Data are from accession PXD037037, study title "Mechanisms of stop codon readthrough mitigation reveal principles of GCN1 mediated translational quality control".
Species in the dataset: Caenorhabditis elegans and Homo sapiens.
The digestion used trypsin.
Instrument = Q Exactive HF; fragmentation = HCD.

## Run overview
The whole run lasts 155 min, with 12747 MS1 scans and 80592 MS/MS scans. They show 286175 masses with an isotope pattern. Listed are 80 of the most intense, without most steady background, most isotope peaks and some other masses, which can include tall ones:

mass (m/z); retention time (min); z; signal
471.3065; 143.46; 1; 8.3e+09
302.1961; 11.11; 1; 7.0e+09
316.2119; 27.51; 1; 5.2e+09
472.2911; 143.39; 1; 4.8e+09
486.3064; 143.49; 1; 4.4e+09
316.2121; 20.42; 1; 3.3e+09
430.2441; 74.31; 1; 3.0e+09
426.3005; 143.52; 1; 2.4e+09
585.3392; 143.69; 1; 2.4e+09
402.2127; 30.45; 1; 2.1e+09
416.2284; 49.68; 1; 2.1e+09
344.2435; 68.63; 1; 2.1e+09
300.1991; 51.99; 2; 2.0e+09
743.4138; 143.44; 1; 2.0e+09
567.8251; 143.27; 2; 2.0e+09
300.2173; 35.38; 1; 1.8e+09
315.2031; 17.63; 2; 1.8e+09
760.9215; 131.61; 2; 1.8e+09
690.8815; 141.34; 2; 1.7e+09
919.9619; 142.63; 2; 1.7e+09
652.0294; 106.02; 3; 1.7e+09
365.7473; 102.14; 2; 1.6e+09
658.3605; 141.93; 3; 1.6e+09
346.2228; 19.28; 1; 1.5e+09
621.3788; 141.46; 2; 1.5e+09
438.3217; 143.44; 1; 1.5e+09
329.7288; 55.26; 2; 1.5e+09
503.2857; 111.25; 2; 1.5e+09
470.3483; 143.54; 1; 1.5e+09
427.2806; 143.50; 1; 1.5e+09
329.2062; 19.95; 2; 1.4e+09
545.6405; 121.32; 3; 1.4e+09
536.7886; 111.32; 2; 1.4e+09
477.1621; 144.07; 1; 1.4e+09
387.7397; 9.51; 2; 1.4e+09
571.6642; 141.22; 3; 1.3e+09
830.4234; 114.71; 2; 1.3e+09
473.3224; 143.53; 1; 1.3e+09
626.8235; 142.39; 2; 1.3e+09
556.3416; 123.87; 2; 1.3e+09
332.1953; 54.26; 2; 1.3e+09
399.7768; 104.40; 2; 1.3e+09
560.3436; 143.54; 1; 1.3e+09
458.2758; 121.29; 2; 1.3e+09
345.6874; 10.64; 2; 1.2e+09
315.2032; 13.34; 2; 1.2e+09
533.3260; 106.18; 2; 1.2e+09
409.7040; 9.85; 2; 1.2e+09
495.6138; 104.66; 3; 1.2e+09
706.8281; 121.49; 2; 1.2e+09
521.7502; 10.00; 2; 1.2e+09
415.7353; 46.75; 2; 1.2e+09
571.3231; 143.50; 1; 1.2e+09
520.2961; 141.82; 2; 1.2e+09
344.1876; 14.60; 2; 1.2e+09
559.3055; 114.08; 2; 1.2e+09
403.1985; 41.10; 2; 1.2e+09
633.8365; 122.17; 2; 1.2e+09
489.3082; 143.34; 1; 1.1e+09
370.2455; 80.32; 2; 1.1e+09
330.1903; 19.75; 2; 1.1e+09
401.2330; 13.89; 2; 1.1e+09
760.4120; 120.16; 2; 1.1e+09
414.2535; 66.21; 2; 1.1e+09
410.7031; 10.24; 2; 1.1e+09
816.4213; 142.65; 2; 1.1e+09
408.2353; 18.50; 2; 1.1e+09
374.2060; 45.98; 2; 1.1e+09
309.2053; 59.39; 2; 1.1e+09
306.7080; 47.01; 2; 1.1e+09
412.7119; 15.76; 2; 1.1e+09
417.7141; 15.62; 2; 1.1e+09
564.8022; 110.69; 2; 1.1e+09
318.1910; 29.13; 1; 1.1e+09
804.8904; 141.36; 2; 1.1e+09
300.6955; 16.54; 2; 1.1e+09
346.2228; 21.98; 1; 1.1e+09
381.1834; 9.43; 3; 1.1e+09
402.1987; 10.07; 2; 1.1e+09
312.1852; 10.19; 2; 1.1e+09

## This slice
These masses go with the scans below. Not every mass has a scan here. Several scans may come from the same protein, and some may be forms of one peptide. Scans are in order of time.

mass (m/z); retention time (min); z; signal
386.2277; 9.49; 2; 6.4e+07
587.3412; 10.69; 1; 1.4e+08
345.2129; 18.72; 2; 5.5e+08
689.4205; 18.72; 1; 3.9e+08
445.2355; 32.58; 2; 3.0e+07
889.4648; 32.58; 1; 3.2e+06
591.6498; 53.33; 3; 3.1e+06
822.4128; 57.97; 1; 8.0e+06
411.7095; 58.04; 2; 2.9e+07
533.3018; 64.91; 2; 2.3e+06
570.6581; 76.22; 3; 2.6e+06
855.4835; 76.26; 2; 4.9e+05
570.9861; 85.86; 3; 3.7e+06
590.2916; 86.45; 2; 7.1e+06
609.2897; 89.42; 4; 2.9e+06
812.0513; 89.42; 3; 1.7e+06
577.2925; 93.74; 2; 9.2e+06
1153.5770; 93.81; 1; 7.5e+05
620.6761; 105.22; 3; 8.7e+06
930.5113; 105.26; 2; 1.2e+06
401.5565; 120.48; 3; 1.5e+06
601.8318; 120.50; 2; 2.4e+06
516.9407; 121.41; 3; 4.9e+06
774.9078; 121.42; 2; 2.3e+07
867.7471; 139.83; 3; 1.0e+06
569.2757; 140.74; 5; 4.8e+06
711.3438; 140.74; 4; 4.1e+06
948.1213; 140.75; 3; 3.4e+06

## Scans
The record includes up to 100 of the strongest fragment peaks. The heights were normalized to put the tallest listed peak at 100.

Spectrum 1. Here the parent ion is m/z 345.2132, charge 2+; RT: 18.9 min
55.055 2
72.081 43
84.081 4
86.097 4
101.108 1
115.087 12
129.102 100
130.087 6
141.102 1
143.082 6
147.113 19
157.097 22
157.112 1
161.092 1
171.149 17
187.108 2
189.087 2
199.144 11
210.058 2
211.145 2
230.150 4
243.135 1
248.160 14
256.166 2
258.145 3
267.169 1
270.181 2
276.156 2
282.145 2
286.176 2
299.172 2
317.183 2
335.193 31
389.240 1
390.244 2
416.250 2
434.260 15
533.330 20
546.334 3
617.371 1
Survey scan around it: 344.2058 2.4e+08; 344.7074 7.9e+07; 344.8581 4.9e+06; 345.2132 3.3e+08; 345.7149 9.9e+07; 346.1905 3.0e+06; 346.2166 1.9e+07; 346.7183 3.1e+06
Best candidate: GVVVSTK
Reliability: confident, 98%
Protein: Large ribosomal subunit protein eL28 (rpl-28, Q21930)
Peak labels:
72.081,V immonium
84.081,K-NH3 immonium
101.108,K immonium
129.102,a2
130.087,y1-NH3
147.113,y1
157.097,b2
161.092,internal-ST-CO
171.149,internal-VV-CO
187.108,internal-VS
189.087,internal-ST
199.144,internal-VV
230.150,y2-H2O
248.160,y2
256.166,b3
267.169,y5^2
286.176,internal-VVS
317.183,y3-H2O
335.193,y3
416.250,y4-H2O
434.260,y4
533.330,y5

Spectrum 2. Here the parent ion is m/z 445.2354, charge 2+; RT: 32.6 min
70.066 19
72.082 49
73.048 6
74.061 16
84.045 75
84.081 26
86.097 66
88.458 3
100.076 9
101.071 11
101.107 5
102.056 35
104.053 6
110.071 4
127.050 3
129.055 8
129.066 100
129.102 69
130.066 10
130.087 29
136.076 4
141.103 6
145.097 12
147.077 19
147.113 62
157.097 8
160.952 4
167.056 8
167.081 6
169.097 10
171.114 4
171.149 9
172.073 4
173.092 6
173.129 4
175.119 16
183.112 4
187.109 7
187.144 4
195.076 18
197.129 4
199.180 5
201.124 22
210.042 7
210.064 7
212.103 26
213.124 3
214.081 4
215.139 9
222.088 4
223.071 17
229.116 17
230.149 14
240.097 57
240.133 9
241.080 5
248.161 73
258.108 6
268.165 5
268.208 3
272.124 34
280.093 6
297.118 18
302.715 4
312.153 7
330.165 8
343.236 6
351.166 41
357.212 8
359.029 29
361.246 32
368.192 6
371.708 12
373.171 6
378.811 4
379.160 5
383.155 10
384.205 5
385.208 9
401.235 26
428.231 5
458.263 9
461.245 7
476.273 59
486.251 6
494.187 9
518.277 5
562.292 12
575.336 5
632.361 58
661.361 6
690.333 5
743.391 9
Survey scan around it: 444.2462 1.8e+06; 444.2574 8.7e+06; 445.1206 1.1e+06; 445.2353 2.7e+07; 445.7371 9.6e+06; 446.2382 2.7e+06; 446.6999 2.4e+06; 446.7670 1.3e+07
Best candidate: EQGVDLTK
Reliability: probable, 95%
Protein: Heat shock protein hsp-6 (hsp-6, P11141)
Peak labels:
72.082,V immonium
74.061,T immonium
84.045,E-H2O immonium
84.081,K-NH3 immonium
86.097,L/I immonium
101.071,Q immonium
101.107,K immonium
102.056,a1
129.102,y1-H2O
130.087,y1-NH3
147.113,y1
230.149,y2-H2O
240.097,b2-H2O
241.080,b2-NH3
248.161,y2
258.108,b2
272.124,internal-GVD
297.118,b3-H2O
312.153,internal-DLT-H2O
330.165,internal-DLT
343.236,y3-H2O
361.246,y3
371.708,y7-H2O^2
385.208,internal-GVDL
458.263,y4-H2O
476.273,y4
575.336,y5
632.361,y6
743.391,y7-NH3

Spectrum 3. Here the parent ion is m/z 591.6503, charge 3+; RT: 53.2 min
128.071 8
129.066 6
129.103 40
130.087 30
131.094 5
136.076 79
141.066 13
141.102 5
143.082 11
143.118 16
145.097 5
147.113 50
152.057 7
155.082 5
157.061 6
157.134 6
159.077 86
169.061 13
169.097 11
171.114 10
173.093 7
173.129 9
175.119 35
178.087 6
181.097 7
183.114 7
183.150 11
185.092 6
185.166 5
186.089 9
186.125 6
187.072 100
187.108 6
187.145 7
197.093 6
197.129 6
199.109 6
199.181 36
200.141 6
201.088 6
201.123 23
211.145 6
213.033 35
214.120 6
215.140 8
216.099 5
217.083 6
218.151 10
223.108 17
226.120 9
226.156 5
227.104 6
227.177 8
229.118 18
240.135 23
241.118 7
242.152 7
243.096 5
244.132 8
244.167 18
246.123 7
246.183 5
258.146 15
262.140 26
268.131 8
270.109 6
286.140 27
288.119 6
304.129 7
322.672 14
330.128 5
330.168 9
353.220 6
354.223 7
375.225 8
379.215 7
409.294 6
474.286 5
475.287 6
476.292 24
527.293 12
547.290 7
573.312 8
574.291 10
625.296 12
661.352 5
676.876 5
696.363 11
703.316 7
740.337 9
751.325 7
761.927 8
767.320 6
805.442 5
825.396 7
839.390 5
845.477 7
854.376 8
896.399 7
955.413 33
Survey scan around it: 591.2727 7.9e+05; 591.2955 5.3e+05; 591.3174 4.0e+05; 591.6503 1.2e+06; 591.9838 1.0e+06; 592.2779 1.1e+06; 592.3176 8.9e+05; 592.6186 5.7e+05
Best candidate: YSGLANK[Carbamidomethyl]HAIDVSAAAK
Reliability: possible, 50%
Next best: YSGLANKH[Carbamidomethyl]AIDVSAAAK, unlikely, 25%; none of these, unlikely, 25%
Protein: Large ribosomal subunit protein eL28 (rpl-28, Q21930), if the peptide is right
Peak labels under the best match:
129.103,y1-H2O
130.087,y1-NH3
136.076,Y immonium
145.097,y3^2
147.113,y1
200.141,y2-H2O
201.123,y2-NH3
214.120,internal-AAA
218.151,y2
223.108,a2
240.135,internal-SGL-H2O
242.152,internal-GLA
258.146,internal-SGL
322.672,y7-NH3^2
379.215,y8-NH3^2
661.352,y7
676.876,y13^2
761.927,y15^2
805.442,y16^2
845.477,y9

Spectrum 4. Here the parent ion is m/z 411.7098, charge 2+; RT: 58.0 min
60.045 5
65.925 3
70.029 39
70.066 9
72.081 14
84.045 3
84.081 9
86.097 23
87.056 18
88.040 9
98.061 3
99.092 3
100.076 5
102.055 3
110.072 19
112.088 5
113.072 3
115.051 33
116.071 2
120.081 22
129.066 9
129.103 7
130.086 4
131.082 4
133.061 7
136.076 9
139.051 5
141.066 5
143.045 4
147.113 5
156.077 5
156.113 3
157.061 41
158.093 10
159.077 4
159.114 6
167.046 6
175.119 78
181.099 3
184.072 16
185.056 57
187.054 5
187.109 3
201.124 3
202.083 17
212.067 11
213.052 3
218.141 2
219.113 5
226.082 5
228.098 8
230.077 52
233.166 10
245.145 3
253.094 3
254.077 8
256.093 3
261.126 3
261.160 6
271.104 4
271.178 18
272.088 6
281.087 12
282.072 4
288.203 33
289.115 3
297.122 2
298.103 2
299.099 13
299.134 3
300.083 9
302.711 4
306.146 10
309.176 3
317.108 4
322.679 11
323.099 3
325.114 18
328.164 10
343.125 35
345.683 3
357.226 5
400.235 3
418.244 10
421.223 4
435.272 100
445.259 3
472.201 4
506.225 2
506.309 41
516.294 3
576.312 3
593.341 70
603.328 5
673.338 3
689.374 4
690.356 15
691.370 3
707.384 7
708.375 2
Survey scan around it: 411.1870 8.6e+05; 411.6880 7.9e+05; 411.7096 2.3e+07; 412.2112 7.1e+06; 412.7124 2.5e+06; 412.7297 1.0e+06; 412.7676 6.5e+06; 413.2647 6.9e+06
Best candidate: N[Deamidated]NSAFLR
Reliability: confident, 98%
Protein: Large ribosomal subunit protein eL28 (rpl-28, Q21930)
Peak labels:
60.045,S immonium
86.097,L/I immonium
87.056,N immonium
88.040,a1
112.088,R-NH3 immonium
120.081,F immonium
131.082,internal-SA-CO
141.066,internal-SA-H2O
158.093,y1-NH3
159.077,internal-SA
175.119,y1
202.083,a2
212.067,b2-H2O
213.052,b2-NH3
219.113,internal-AF
230.077,b2
233.166,internal-FL-CO
245.145,y4-NH3^2
261.160,internal-FL
271.178,y2-NH3
288.203,y2
289.115,a3
299.099,b3-H2O
300.083,b3-NH3
306.146,internal-SAF
317.108,b3
345.683,y6-NH3^2
418.244,y3-NH3
435.272,y3
506.309,y4
576.312,y5-NH3
593.341,y5
689.374,y6-H2O
690.356,y6-NH3
707.384,y6

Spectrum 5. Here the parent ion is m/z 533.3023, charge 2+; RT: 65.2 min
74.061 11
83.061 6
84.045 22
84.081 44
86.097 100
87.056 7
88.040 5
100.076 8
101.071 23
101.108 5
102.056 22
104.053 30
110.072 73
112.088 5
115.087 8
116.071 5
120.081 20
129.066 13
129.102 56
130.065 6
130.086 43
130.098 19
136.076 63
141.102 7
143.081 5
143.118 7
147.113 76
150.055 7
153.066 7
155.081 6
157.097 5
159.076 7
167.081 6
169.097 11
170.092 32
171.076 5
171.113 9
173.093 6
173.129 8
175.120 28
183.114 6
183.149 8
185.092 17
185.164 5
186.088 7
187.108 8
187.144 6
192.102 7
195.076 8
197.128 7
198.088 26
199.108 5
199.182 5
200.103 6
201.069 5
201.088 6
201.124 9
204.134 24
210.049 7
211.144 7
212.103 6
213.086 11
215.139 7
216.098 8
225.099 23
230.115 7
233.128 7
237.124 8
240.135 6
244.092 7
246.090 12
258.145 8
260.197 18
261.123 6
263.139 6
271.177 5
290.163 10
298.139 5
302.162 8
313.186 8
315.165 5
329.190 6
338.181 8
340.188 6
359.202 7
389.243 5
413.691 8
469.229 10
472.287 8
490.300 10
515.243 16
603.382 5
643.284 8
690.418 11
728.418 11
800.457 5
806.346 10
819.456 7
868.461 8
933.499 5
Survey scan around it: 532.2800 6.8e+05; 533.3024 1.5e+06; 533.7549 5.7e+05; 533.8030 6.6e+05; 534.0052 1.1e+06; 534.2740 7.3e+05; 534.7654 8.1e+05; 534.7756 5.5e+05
Best candidate: HSIPIEELK
Reliability: confident, 98%
Protein: ATP-dependent RNA helicase (ddx-10, Q9N478)
Peak labels:
84.045,E-H2O immonium
84.081,K-NH3 immonium
86.097,L/I immonium
101.108,K immonium
102.056,E immonium
110.072,H immonium
129.102,y1-H2O
130.086,y1-NH3
147.113,y1
225.099,b2
260.197,y2
338.181,b3
340.188,internal-PIE
389.243,y3
469.229,internal-PIEE
728.418,y6

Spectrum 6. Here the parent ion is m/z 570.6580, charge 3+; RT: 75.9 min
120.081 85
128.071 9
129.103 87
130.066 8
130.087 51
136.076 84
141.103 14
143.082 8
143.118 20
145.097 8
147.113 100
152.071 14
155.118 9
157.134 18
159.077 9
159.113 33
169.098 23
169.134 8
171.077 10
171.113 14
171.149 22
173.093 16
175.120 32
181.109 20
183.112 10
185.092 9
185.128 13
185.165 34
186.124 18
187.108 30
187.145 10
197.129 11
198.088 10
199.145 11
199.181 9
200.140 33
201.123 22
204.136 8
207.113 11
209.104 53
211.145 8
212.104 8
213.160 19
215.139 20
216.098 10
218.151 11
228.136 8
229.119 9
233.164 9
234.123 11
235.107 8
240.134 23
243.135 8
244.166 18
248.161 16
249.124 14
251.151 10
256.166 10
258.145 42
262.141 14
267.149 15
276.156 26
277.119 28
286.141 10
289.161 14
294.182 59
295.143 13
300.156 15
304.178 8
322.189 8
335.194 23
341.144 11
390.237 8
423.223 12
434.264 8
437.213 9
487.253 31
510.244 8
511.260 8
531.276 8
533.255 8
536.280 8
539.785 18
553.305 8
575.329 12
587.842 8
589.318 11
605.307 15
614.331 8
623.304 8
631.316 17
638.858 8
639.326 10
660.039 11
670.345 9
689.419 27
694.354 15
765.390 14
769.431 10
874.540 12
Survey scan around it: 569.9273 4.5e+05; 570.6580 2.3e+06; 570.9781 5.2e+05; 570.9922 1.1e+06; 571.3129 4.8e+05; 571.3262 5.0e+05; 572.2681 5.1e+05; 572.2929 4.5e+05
Compared with scan 1, this peptide measures about 1020.54 Da heavier. Shared peaks include scan 1's y1, y2, y3 and y4.
Best candidate: HAIDVSAAAK[Carbamidomethyl]GVVVSTK
Reliability: probable, 90%
Protein: Large ribosomal subunit protein eL28 (rpl-28, Q21930)
Peak labels:
129.103,y1-H2O
130.087,y1-NH3
147.113,y1
181.109,a2
209.104,b2
240.134,internal-VSA-H2O
248.161,y2
256.166,internal-GVV
258.145,internal-VSA
300.156,internal-AID
304.178,b3-H2O
322.189,b3
335.194,y3
434.264,y4
437.213,b4
531.276,b11-NH3^2
536.280,b5
539.785,b11^2
587.842,y12^2
589.318,b12^2
605.307,b6-H2O
623.304,b6
638.858,b13^2
689.419,y7
694.354,b7
765.390,b8
874.540,y8

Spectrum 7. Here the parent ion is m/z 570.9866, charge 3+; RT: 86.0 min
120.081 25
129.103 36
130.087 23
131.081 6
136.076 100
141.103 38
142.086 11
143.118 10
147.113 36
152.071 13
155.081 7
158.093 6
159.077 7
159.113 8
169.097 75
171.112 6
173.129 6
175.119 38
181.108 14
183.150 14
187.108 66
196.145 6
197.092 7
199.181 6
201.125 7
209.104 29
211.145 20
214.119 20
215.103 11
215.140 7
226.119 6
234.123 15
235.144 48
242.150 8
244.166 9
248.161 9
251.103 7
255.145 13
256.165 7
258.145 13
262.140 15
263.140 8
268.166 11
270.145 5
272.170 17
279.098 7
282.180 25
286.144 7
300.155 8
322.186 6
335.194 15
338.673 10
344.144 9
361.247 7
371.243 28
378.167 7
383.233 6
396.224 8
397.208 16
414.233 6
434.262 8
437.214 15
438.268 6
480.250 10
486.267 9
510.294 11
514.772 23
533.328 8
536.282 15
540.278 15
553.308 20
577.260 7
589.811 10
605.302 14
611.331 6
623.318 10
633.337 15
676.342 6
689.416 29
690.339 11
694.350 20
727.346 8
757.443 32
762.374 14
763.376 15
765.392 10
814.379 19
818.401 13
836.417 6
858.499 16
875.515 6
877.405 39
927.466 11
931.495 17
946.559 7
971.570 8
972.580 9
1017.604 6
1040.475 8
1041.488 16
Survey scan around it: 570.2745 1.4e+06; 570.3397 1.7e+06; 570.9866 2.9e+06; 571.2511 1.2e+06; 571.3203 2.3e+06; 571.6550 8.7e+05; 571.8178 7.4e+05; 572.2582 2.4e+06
Against scan 6, the neutral mass is about 0.99 Da heavier. Shared peaks include scan 6's b6, b7, b8, y1, y2, y3, y4 and y7. Moved by the same mass, divided by the ion's charge: that scan's b11^2 to 540.278, b12^2 to 589.811, y8 to 875.515.
Best candidate: HAIDVSAAAK[Carboxymethyl]GVVVSTK
Reliability: likely, 75%
Next best: none of these, unlikely, 25%
Protein: Large ribosomal subunit protein eL28 (rpl-28, Q21930), if the peptide is right
Peak labels:
129.103,y1-H2O
130.087,y1-NH3
147.113,y1
181.108,a2
209.104,b2
214.119,internal-AAA
248.161,y2
256.165,internal-GVV
258.145,internal-VSA
300.155,internal-AID
322.186,b3
335.194,y3
338.673,b7-H2O^2
414.233,internal-AK[Carboxymethyl]GV
434.262,y4
437.214,b4
438.268,y8^2
533.328,y5
536.282,b5
540.278,b11^2
589.811,b12^2
605.302,b6-H2O
623.318,b6
676.342,b7-H2O
689.416,y7
694.350,b7
765.392,b8
818.401,b9-H2O
836.417,b9
858.499,y8-NH3
875.515,y8
946.559,y9
1017.604,y10

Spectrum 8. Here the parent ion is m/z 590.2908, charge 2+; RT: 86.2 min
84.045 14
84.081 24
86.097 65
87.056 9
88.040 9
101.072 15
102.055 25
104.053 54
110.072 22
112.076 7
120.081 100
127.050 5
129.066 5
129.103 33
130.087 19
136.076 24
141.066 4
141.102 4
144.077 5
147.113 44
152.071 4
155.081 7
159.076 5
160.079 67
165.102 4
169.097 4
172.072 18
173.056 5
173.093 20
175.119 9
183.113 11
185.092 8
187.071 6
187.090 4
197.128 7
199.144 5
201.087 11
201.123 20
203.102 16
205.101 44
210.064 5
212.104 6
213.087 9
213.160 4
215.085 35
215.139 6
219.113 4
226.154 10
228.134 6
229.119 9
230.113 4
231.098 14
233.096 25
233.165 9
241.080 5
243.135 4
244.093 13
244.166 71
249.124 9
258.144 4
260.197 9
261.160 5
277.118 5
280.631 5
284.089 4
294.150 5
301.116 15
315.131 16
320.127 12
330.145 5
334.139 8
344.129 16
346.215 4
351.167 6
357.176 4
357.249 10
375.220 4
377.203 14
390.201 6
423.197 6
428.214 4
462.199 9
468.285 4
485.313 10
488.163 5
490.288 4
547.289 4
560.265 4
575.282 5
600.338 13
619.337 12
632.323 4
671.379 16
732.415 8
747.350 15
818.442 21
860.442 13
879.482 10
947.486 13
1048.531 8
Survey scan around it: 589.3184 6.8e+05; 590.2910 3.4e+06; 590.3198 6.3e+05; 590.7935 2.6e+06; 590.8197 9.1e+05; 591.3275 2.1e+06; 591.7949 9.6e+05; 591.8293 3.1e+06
Best candidate: MTEFADQLPK
Reliability: confident, 99%
Protein: Heat shock protein hsp-6 (hsp-6, P11141)
Peak labels:
84.045,E-H2O immonium
84.081,K-NH3 immonium
86.097,L/I immonium
88.040,D immonium
101.072,Q immonium
102.055,E immonium
104.053,M immonium
120.081,F immonium
129.103,y1-H2O
130.087,y1-NH3
147.113,y1
159.076,internal-AD-CO
187.071,internal-AD
203.102,internal-TE-CO
205.101,a2
213.087,internal-TE-H2O
215.085,b2-H2O
219.113,internal-FA
226.154,y2-H2O
231.098,internal-TE
233.096,b2
244.093,internal-DQ
244.166,y2
249.124,internal-EF-CO
277.118,internal-EF
315.131,internal-ADQ
334.139,internal-FAD
344.129,b3-H2O
357.176,internal-DQL
357.249,y3
428.214,internal-ADQL
462.199,internal-FADQ
468.285,y4-NH3
485.313,y4
600.338,y5
671.379,y6
818.442,y7
947.486,y8
1048.531,y9

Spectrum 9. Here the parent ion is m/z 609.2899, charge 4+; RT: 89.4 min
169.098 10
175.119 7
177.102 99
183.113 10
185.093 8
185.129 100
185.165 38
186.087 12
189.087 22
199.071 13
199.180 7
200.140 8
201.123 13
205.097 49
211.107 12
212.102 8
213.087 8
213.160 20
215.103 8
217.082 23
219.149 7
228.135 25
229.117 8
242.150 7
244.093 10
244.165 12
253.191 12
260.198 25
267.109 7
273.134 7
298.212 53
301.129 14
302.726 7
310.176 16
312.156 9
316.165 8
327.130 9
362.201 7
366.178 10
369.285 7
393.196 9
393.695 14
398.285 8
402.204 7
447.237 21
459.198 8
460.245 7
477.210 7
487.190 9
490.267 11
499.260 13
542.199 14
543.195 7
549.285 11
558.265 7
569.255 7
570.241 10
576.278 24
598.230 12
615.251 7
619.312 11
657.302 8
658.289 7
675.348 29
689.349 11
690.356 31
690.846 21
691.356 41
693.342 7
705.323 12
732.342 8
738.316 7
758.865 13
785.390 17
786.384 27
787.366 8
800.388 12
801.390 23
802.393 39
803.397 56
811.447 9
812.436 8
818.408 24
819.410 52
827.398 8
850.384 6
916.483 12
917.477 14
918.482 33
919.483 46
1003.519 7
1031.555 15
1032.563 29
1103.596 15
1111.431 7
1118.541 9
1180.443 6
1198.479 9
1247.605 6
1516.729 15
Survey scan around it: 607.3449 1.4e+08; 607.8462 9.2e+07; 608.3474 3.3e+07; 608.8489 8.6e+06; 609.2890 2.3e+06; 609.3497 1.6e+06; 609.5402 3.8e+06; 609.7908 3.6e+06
Best candidate: GFVQDAYHPATEDSIQVEHYK
Reliability: confident, 99%
Protein: Fatty acid amide hydrolase 1 (faah-1, Q17449)
Peak labels:
177.102,a2
205.097,b2
310.176,y2
366.178,internal-VEH
393.196,y6-H2O^2
393.695,y6-NH3^2
402.204,y6^2
447.237,y3
487.190,internal-DAYH
558.265,y4-H2O
576.278,y4
675.348,y5
758.865,y13^2
785.390,y6-H2O
786.384,y6-NH3
803.397,y6
827.398,y14^2
916.483,y7
1003.519,y8
1118.541,y9
1247.605,y10
1516.729,y13

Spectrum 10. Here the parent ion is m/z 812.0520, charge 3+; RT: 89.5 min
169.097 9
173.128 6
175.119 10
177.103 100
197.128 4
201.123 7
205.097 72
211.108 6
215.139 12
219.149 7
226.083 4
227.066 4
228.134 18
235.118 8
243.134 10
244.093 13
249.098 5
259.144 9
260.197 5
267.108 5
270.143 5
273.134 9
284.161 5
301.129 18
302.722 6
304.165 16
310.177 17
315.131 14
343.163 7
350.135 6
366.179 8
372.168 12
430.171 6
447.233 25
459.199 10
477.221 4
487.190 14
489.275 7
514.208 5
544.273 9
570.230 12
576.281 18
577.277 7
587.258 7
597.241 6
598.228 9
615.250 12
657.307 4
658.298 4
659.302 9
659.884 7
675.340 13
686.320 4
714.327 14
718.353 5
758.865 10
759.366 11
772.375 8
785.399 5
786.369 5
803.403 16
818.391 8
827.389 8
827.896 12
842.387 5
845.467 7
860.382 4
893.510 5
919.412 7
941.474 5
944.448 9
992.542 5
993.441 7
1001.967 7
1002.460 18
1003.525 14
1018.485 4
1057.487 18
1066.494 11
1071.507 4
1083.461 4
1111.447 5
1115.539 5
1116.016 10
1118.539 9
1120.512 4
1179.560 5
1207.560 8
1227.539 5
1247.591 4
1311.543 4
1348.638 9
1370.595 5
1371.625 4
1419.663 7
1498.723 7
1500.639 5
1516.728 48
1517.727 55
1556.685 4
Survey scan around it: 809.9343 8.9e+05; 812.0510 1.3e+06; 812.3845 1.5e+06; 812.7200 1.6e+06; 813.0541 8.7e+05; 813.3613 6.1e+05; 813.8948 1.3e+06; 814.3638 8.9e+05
Same neutral mass as scan 9, in a different charge state and at about the same time. Shared peaks include that scan's y5, y6, y8, y9, y10, y13, y13^2 and y14^2.
Best candidate: GFVQDAYHPATEDSIQVEHYK
Reliability: confident, 99%
Protein: Fatty acid amide hydrolase 1 (faah-1, Q17449)
Peak labels:
169.097,internal-PA
173.128,internal-SI-CO
177.103,a2
201.123,internal-SI
205.097,b2
228.134,internal-VQ
235.118,internal-HP
244.093,internal-QD
249.098,internal-EH-H2O
267.108,internal-EH
270.143,internal-PAT
273.134,internal-YH-CO
301.129,internal-YH
304.165,b3
310.177,y2
315.131,internal-QDA
343.163,internal-VQD
350.135,internal-DAY
366.179,internal-VEH
372.168,internal-AYH
430.171,internal-EHY
447.233,y3
576.281,y4
675.340,y5
758.865,y13^2
759.366,y13^2 M+1
785.399,y6-H2O
786.369,y6-NH3
803.403,y6
818.391,y14-H2O^2
827.389,y14^2
827.896,y14^2 M+1
944.448,y16^2
993.441,y17-NH3^2
1001.967,y17^2
1003.525,y8
1057.487,y18-NH3^2
1115.539,y19^2
1118.539,y9
1247.591,y10
1348.638,y11
1419.663,y12
1498.723,y13-H2O
1500.639,b14-H2O
1516.728,y13
1517.727,y13 M+1

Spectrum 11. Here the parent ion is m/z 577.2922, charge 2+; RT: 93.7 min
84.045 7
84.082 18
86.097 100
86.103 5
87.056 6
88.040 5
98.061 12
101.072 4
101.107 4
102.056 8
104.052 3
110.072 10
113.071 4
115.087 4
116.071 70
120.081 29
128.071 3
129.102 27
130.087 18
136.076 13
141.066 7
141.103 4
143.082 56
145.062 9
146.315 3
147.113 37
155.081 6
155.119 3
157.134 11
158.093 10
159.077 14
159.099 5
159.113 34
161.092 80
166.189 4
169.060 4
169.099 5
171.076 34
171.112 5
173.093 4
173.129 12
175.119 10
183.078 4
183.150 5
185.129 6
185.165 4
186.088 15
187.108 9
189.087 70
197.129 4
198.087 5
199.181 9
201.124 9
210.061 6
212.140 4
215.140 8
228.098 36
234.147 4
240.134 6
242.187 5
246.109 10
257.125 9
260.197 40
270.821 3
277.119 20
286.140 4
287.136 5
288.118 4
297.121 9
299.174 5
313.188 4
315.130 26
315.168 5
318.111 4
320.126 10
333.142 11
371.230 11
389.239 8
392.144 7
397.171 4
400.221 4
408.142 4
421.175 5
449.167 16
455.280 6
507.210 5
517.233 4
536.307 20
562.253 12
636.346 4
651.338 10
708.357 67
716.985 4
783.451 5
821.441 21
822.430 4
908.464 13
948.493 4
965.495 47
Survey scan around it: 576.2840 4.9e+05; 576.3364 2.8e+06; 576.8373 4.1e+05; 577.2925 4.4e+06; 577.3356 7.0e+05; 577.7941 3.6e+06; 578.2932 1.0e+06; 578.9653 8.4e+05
Best candidate: STGSIGDFELK
Reliability: confident, 99%
Protein: CaDmium Responsive (cdr-2, G5ECX9)
Peak labels:
84.045,E-H2O immonium
84.082,K-NH3 immonium
86.097,L/I immonium
88.040,D immonium
101.107,K immonium
102.056,E immonium
120.081,F immonium
129.102,y1-H2O
130.087,y1-NH3
141.066,internal-TG-H2O
145.062,internal-GS
147.113,y1
159.077,internal-TG
161.092,a2
171.076,b2-H2O
171.112,internal-IG
173.129,internal-SI-CO
189.087,b2
201.124,internal-SI
228.098,b3-H2O
242.187,y2-H2O
246.109,b3
260.197,y2
277.119,internal-FE
286.140,internal-IGD
315.130,b4-H2O
315.168,internal-GSIG
320.126,internal-GDF
333.142,b4
371.230,y3-H2O
389.239,y3
392.144,internal-DFE
449.167,internal-GDFE
536.307,y4
651.338,y5
708.357,y6
821.441,y7
965.495,y9

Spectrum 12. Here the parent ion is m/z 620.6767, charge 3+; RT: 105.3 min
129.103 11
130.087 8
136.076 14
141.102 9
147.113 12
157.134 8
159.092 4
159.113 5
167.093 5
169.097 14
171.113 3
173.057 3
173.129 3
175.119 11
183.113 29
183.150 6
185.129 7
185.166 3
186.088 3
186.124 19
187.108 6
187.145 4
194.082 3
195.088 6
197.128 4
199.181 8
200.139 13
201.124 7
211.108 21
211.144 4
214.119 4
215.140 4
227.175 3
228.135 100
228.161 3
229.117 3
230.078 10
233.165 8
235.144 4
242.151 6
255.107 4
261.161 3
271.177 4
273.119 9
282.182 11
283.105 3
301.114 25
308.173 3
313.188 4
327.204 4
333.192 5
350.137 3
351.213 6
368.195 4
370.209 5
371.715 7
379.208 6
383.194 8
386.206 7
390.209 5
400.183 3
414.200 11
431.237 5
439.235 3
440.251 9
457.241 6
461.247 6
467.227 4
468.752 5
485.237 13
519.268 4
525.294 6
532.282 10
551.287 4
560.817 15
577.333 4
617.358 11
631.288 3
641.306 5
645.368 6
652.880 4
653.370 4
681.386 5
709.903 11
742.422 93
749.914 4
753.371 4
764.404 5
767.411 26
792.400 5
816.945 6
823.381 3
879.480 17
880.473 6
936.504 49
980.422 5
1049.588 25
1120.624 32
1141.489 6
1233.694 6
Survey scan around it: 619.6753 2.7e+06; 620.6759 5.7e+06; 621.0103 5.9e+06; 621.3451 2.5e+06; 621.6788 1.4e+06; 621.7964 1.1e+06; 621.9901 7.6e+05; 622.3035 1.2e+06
Best candidate: LNVN[Deamidated]GGAIALGHPLAASGAR
Reliability: confident, 99%
Protein: 3-ketoacyl-CoA thiolase, mitochondrial (acaa-2, O45552)
Peak labels:
157.134,internal-AI-CO
167.093,internal-GH-CO
171.113,internal-LG
173.057,internal-N[Deamidated]G
175.119,y1
183.150,internal-PL-CO
185.129,internal-AI
186.088,internal-GGA
186.124,internal-NV-CO
195.088,internal-GH
200.139,a2
211.108,b2-NH3
211.144,internal-PL
214.119,internal-NV
228.135,b2
230.078,internal-N[Deamidated]GG
242.151,internal-GAI
282.182,internal-PLA
301.114,internal-N[Deamidated]GGA
308.173,internal-LGH
313.188,internal-GAIA
327.204,b3
371.715,y8^2
379.208,internal-ALGH
390.209,y4
431.237,y9-H2O^2
440.251,internal-PLAAS
461.247,y5
468.752,y10^2
525.294,y11^2
532.282,y6
551.287,b12-NH3^2
560.817,y12^2
617.358,y13^2
645.368,y7
652.880,y14^2
681.386,y15^2
709.903,y16^2
742.422,y8
767.411,y17^2
816.945,y18^2
879.480,y9
936.504,y10
1049.588,y11
1120.624,y12

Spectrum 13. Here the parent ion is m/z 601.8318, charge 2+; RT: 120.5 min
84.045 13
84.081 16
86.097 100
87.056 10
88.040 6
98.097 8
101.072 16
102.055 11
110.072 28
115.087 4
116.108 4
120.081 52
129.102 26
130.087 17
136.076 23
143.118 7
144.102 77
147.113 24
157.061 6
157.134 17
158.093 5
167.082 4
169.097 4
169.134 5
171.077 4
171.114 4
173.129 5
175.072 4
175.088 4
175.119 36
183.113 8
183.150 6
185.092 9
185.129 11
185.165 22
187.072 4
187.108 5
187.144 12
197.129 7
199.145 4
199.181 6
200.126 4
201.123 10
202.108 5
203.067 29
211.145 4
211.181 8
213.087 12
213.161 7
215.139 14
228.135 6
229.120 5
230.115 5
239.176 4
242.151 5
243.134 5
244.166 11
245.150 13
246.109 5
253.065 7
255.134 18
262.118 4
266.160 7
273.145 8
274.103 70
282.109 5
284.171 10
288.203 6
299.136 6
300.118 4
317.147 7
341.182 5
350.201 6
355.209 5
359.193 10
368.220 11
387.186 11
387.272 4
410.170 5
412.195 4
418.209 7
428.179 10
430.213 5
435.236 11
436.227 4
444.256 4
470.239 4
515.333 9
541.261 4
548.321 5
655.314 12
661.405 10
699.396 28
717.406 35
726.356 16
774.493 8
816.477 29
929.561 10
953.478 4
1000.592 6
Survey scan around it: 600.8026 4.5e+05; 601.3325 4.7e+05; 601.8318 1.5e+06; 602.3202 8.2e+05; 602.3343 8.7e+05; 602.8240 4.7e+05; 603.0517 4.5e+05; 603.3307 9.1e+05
Best candidate: SDALVW[Oxidation]QVIR
Reliability: probable, 90%
Protein: Large ribosomal subunit protein eL28 (rpl-28, Q21930)
Peak labels:
84.045,Q-NH3 immonium
86.097,L/I immonium
88.040,D immonium
101.072,Q immonium
158.093,y1-NH3
175.072,a2
175.119,y1
203.067,b2
246.109,a3
274.103,b3
288.203,y2
359.193,a4
387.186,b4
387.272,y3
430.213,internal-VW[Oxidation]Q
515.333,y4
717.406,y5
816.477,y6
929.561,y7
1000.592,y8

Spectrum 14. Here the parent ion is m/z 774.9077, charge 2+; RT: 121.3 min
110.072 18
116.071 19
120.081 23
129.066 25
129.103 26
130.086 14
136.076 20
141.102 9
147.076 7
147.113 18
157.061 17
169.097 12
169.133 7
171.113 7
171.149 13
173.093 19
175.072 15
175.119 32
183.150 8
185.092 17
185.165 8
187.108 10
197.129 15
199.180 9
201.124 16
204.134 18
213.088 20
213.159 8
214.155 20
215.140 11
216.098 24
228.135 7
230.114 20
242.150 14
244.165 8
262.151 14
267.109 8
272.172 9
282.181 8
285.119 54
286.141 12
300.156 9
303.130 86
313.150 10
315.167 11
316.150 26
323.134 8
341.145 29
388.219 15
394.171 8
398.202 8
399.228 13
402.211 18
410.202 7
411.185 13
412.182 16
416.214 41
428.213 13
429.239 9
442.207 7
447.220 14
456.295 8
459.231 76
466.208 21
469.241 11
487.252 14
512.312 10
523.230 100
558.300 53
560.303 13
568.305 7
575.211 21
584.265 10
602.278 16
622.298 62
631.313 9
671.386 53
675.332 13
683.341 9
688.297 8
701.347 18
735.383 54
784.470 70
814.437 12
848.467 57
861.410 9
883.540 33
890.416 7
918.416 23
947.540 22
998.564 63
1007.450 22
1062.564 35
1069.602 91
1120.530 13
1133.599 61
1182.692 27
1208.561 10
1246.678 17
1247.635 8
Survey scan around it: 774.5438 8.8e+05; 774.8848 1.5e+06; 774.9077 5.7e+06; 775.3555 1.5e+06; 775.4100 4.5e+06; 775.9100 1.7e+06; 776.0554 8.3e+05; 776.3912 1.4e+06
Best candidate: SSQIADVLLVGGM[Oxidation]SR
Reliability: confident, 99%
Protein: Heat shock protein hsp-6 (hsp-6, P11141)
Peak labels:
147.076,a2
157.061,b2-H2O
175.072,b2
175.119,y1
262.151,y2
285.119,b3-H2O
286.141,internal-ADV
300.156,internal-IAD
303.130,b3
388.219,a4
398.202,b4-H2O
402.211,y4-CH4SO
416.214,b4
428.213,internal-QIAD
459.231,y5-CH4SO
466.208,y4
469.241,b5-H2O
487.252,b5
523.230,y5
558.300,y11-H2O^2
584.265,b6-H2O
602.278,b6
622.298,y6
671.386,y7-CH4SO
683.341,b7-H2O
701.347,b7
735.383,y7
784.470,y8-CH4SO
814.437,b8
848.467,y8
883.540,y9-CH4SO
947.540,y9
998.564,y10-CH4SO
1062.564,y10
1069.602,y11-CH4SO
1133.599,y11
1182.692,y12-CH4SO
1246.678,y12

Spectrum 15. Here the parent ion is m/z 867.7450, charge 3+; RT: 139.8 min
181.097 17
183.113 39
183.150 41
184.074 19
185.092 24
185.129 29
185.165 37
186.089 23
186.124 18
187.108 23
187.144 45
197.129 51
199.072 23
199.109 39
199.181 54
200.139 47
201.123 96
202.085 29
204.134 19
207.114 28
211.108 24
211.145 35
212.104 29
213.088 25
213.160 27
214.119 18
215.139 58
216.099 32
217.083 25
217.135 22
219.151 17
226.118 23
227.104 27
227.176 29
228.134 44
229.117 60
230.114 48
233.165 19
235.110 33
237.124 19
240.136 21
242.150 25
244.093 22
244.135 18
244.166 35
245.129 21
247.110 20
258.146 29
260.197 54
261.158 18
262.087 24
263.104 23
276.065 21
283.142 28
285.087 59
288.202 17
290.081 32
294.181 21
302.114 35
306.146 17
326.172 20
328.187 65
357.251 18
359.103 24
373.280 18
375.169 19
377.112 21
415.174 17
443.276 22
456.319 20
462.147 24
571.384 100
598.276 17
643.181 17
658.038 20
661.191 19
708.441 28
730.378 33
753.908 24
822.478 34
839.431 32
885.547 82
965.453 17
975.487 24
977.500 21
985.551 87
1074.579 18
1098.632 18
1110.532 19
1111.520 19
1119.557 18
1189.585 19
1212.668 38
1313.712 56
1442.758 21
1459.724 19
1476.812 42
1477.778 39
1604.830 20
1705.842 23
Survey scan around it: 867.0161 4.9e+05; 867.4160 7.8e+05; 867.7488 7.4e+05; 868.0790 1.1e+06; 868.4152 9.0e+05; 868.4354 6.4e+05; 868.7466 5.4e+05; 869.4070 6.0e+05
Best candidate: WDC[Carbamidomethyl]ESFATQYTNIYNHPTLIK
Reliability: confident, 99%
Protein: Protein LTV1 homolog (T23D8.3, O02327)
Peak labels:
187.144,y3^2
260.197,y2
302.114,b2
306.146,internal-SFA
359.103,internal-C[Carbamidomethyl]ES-H2O
373.280,y3
377.112,internal-C[Carbamidomethyl]ES
415.174,internal-YNH
456.319,y4-H2O
462.147,b3
571.384,y5
708.441,y6
730.378,y12-NH3^2
822.478,y7
985.551,y8
1098.632,y9
1212.668,y10
1313.712,y11
1476.812,y12
1604.830,y13

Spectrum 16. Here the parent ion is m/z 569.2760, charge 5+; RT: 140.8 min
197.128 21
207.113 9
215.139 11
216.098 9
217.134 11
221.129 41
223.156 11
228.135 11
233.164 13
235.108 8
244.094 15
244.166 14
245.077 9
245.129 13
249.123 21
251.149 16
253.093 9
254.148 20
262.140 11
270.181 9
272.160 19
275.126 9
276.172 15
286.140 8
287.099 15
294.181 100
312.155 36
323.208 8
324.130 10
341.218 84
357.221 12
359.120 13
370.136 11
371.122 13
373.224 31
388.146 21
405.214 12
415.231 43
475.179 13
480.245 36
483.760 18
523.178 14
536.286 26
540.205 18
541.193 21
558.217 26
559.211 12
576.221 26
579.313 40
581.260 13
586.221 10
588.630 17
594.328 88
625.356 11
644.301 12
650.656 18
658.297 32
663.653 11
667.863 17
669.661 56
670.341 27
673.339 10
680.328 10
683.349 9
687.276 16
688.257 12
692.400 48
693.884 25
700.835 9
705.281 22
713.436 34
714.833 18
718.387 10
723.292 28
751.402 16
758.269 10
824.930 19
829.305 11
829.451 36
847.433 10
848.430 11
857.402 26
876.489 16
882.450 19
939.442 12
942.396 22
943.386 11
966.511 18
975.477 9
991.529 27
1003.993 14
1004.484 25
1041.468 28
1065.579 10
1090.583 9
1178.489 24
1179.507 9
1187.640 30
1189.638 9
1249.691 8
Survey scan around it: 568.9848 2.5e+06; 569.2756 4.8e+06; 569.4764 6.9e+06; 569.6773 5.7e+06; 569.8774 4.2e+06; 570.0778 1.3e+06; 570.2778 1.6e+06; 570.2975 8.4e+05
Best candidate: STNGDTFLGGEDFDHALVHHLVGEFK
Reliability: confident, 99%
Protein: Heat shock protein hsp-6 (hsp-6, P11141)
Peak labels:
228.135,internal-LGG
244.094,internal-GGE
270.181,internal-LVG
276.172,y2-H2O
286.140,internal-VGE
287.099,internal-NGD
294.181,y2
324.130,internal-DHA
359.120,internal-GGED
388.146,internal-TNGD
405.214,y3-H2O
415.231,y7^2
475.179,b5
480.245,y4
483.760,y8^2
558.217,b6-H2O
576.221,b6
579.313,y5
588.630,y15^3
625.356,y11^2
650.656,y17^3
669.661,y18^3
692.400,y6
693.884,y12^2
705.281,b7-H2O
723.292,b7
751.402,y13^2
824.930,y14^2
829.451,y7
882.450,y15^2
966.511,y8
975.477,y17^2
1003.993,y18^2
1065.579,y9
1249.691,y11

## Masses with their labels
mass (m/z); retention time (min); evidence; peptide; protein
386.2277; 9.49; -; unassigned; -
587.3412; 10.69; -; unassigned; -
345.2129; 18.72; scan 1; GVVVSTK; rpl-28
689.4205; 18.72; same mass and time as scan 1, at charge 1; GVVVSTK; rpl-28
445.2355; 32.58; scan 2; EQGVDLTK; hsp-6
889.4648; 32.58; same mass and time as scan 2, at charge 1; EQGVDLTK; hsp-6
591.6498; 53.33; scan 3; YSGLANK[Carbamidomethyl]HAIDVSAAAK (only a guess); rpl-28, if the peptide is right
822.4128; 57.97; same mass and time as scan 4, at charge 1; N[Deamidated]NSAFLR; rpl-28
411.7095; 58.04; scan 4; N[Deamidated]NSAFLR; rpl-28
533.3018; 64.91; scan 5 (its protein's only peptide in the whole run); HSIPIEELK; ddx-10 (rests on one peptide)
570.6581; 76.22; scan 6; HAIDVSAAAK[Carbamidomethyl]GVVVSTK; rpl-28
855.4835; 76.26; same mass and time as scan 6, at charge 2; HAIDVSAAAK[Carbamidomethyl]GVVVSTK; rpl-28
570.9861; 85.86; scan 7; HAIDVSAAAK[Carboxymethyl]GVVVSTK (uncertain); rpl-28, if the peptide is right
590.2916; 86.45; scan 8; MTEFADQLPK; hsp-6
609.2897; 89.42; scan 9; GFVQDAYHPATEDSIQVEHYK; faah-1
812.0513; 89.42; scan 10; GFVQDAYHPATEDSIQVEHYK; faah-1
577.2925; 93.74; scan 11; STGSIGDFELK; cdr-2
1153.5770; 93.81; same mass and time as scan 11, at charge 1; STGSIGDFELK; cdr-2
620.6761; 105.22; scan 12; LNVN[Deamidated]GGAIALGHPLAASGAR; acaa-2
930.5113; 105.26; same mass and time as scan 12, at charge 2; LNVN[Deamidated]GGAIALGHPLAASGAR; acaa-2
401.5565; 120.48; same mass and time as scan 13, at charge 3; SDALVW[Oxidation]QVIR; rpl-28
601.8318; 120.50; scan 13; SDALVW[Oxidation]QVIR; rpl-28
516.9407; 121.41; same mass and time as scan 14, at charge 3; SSQIADVLLVGGM[Oxidation]SR; hsp-6
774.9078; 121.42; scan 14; SSQIADVLLVGGM[Oxidation]SR; hsp-6
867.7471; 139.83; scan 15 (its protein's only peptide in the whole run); WDC[Carbamidomethyl]ESFATQYTNIYNHPTLIK; T23D8.3 (rests on one peptide)
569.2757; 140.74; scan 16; STNGDTFLGGEDFDHALVHHLVGEFK; hsp-6
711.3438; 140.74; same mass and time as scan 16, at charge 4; STNGDTFLGGEDFDHALVHHLVGEFK; hsp-6
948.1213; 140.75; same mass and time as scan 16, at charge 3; STNGDTFLGGEDFDHALVHHLVGEFK; hsp-6

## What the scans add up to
- Scans 1, 4, 6 and 13: 4 peptides of Large ribosomal subunit protein eL28 (rpl-28, Q21930). These scans cover residues 2-18 and 49-65 of its 126 residues. Scans 3 and 7 may belong here too.
- Scans 2, 8, 14 and 16: 4 peptides of Heat shock protein hsp-6 (hsp-6, P11141). These scans cover residues 245-270, 272-279, 356-370 and 575-584 of its 657 residues.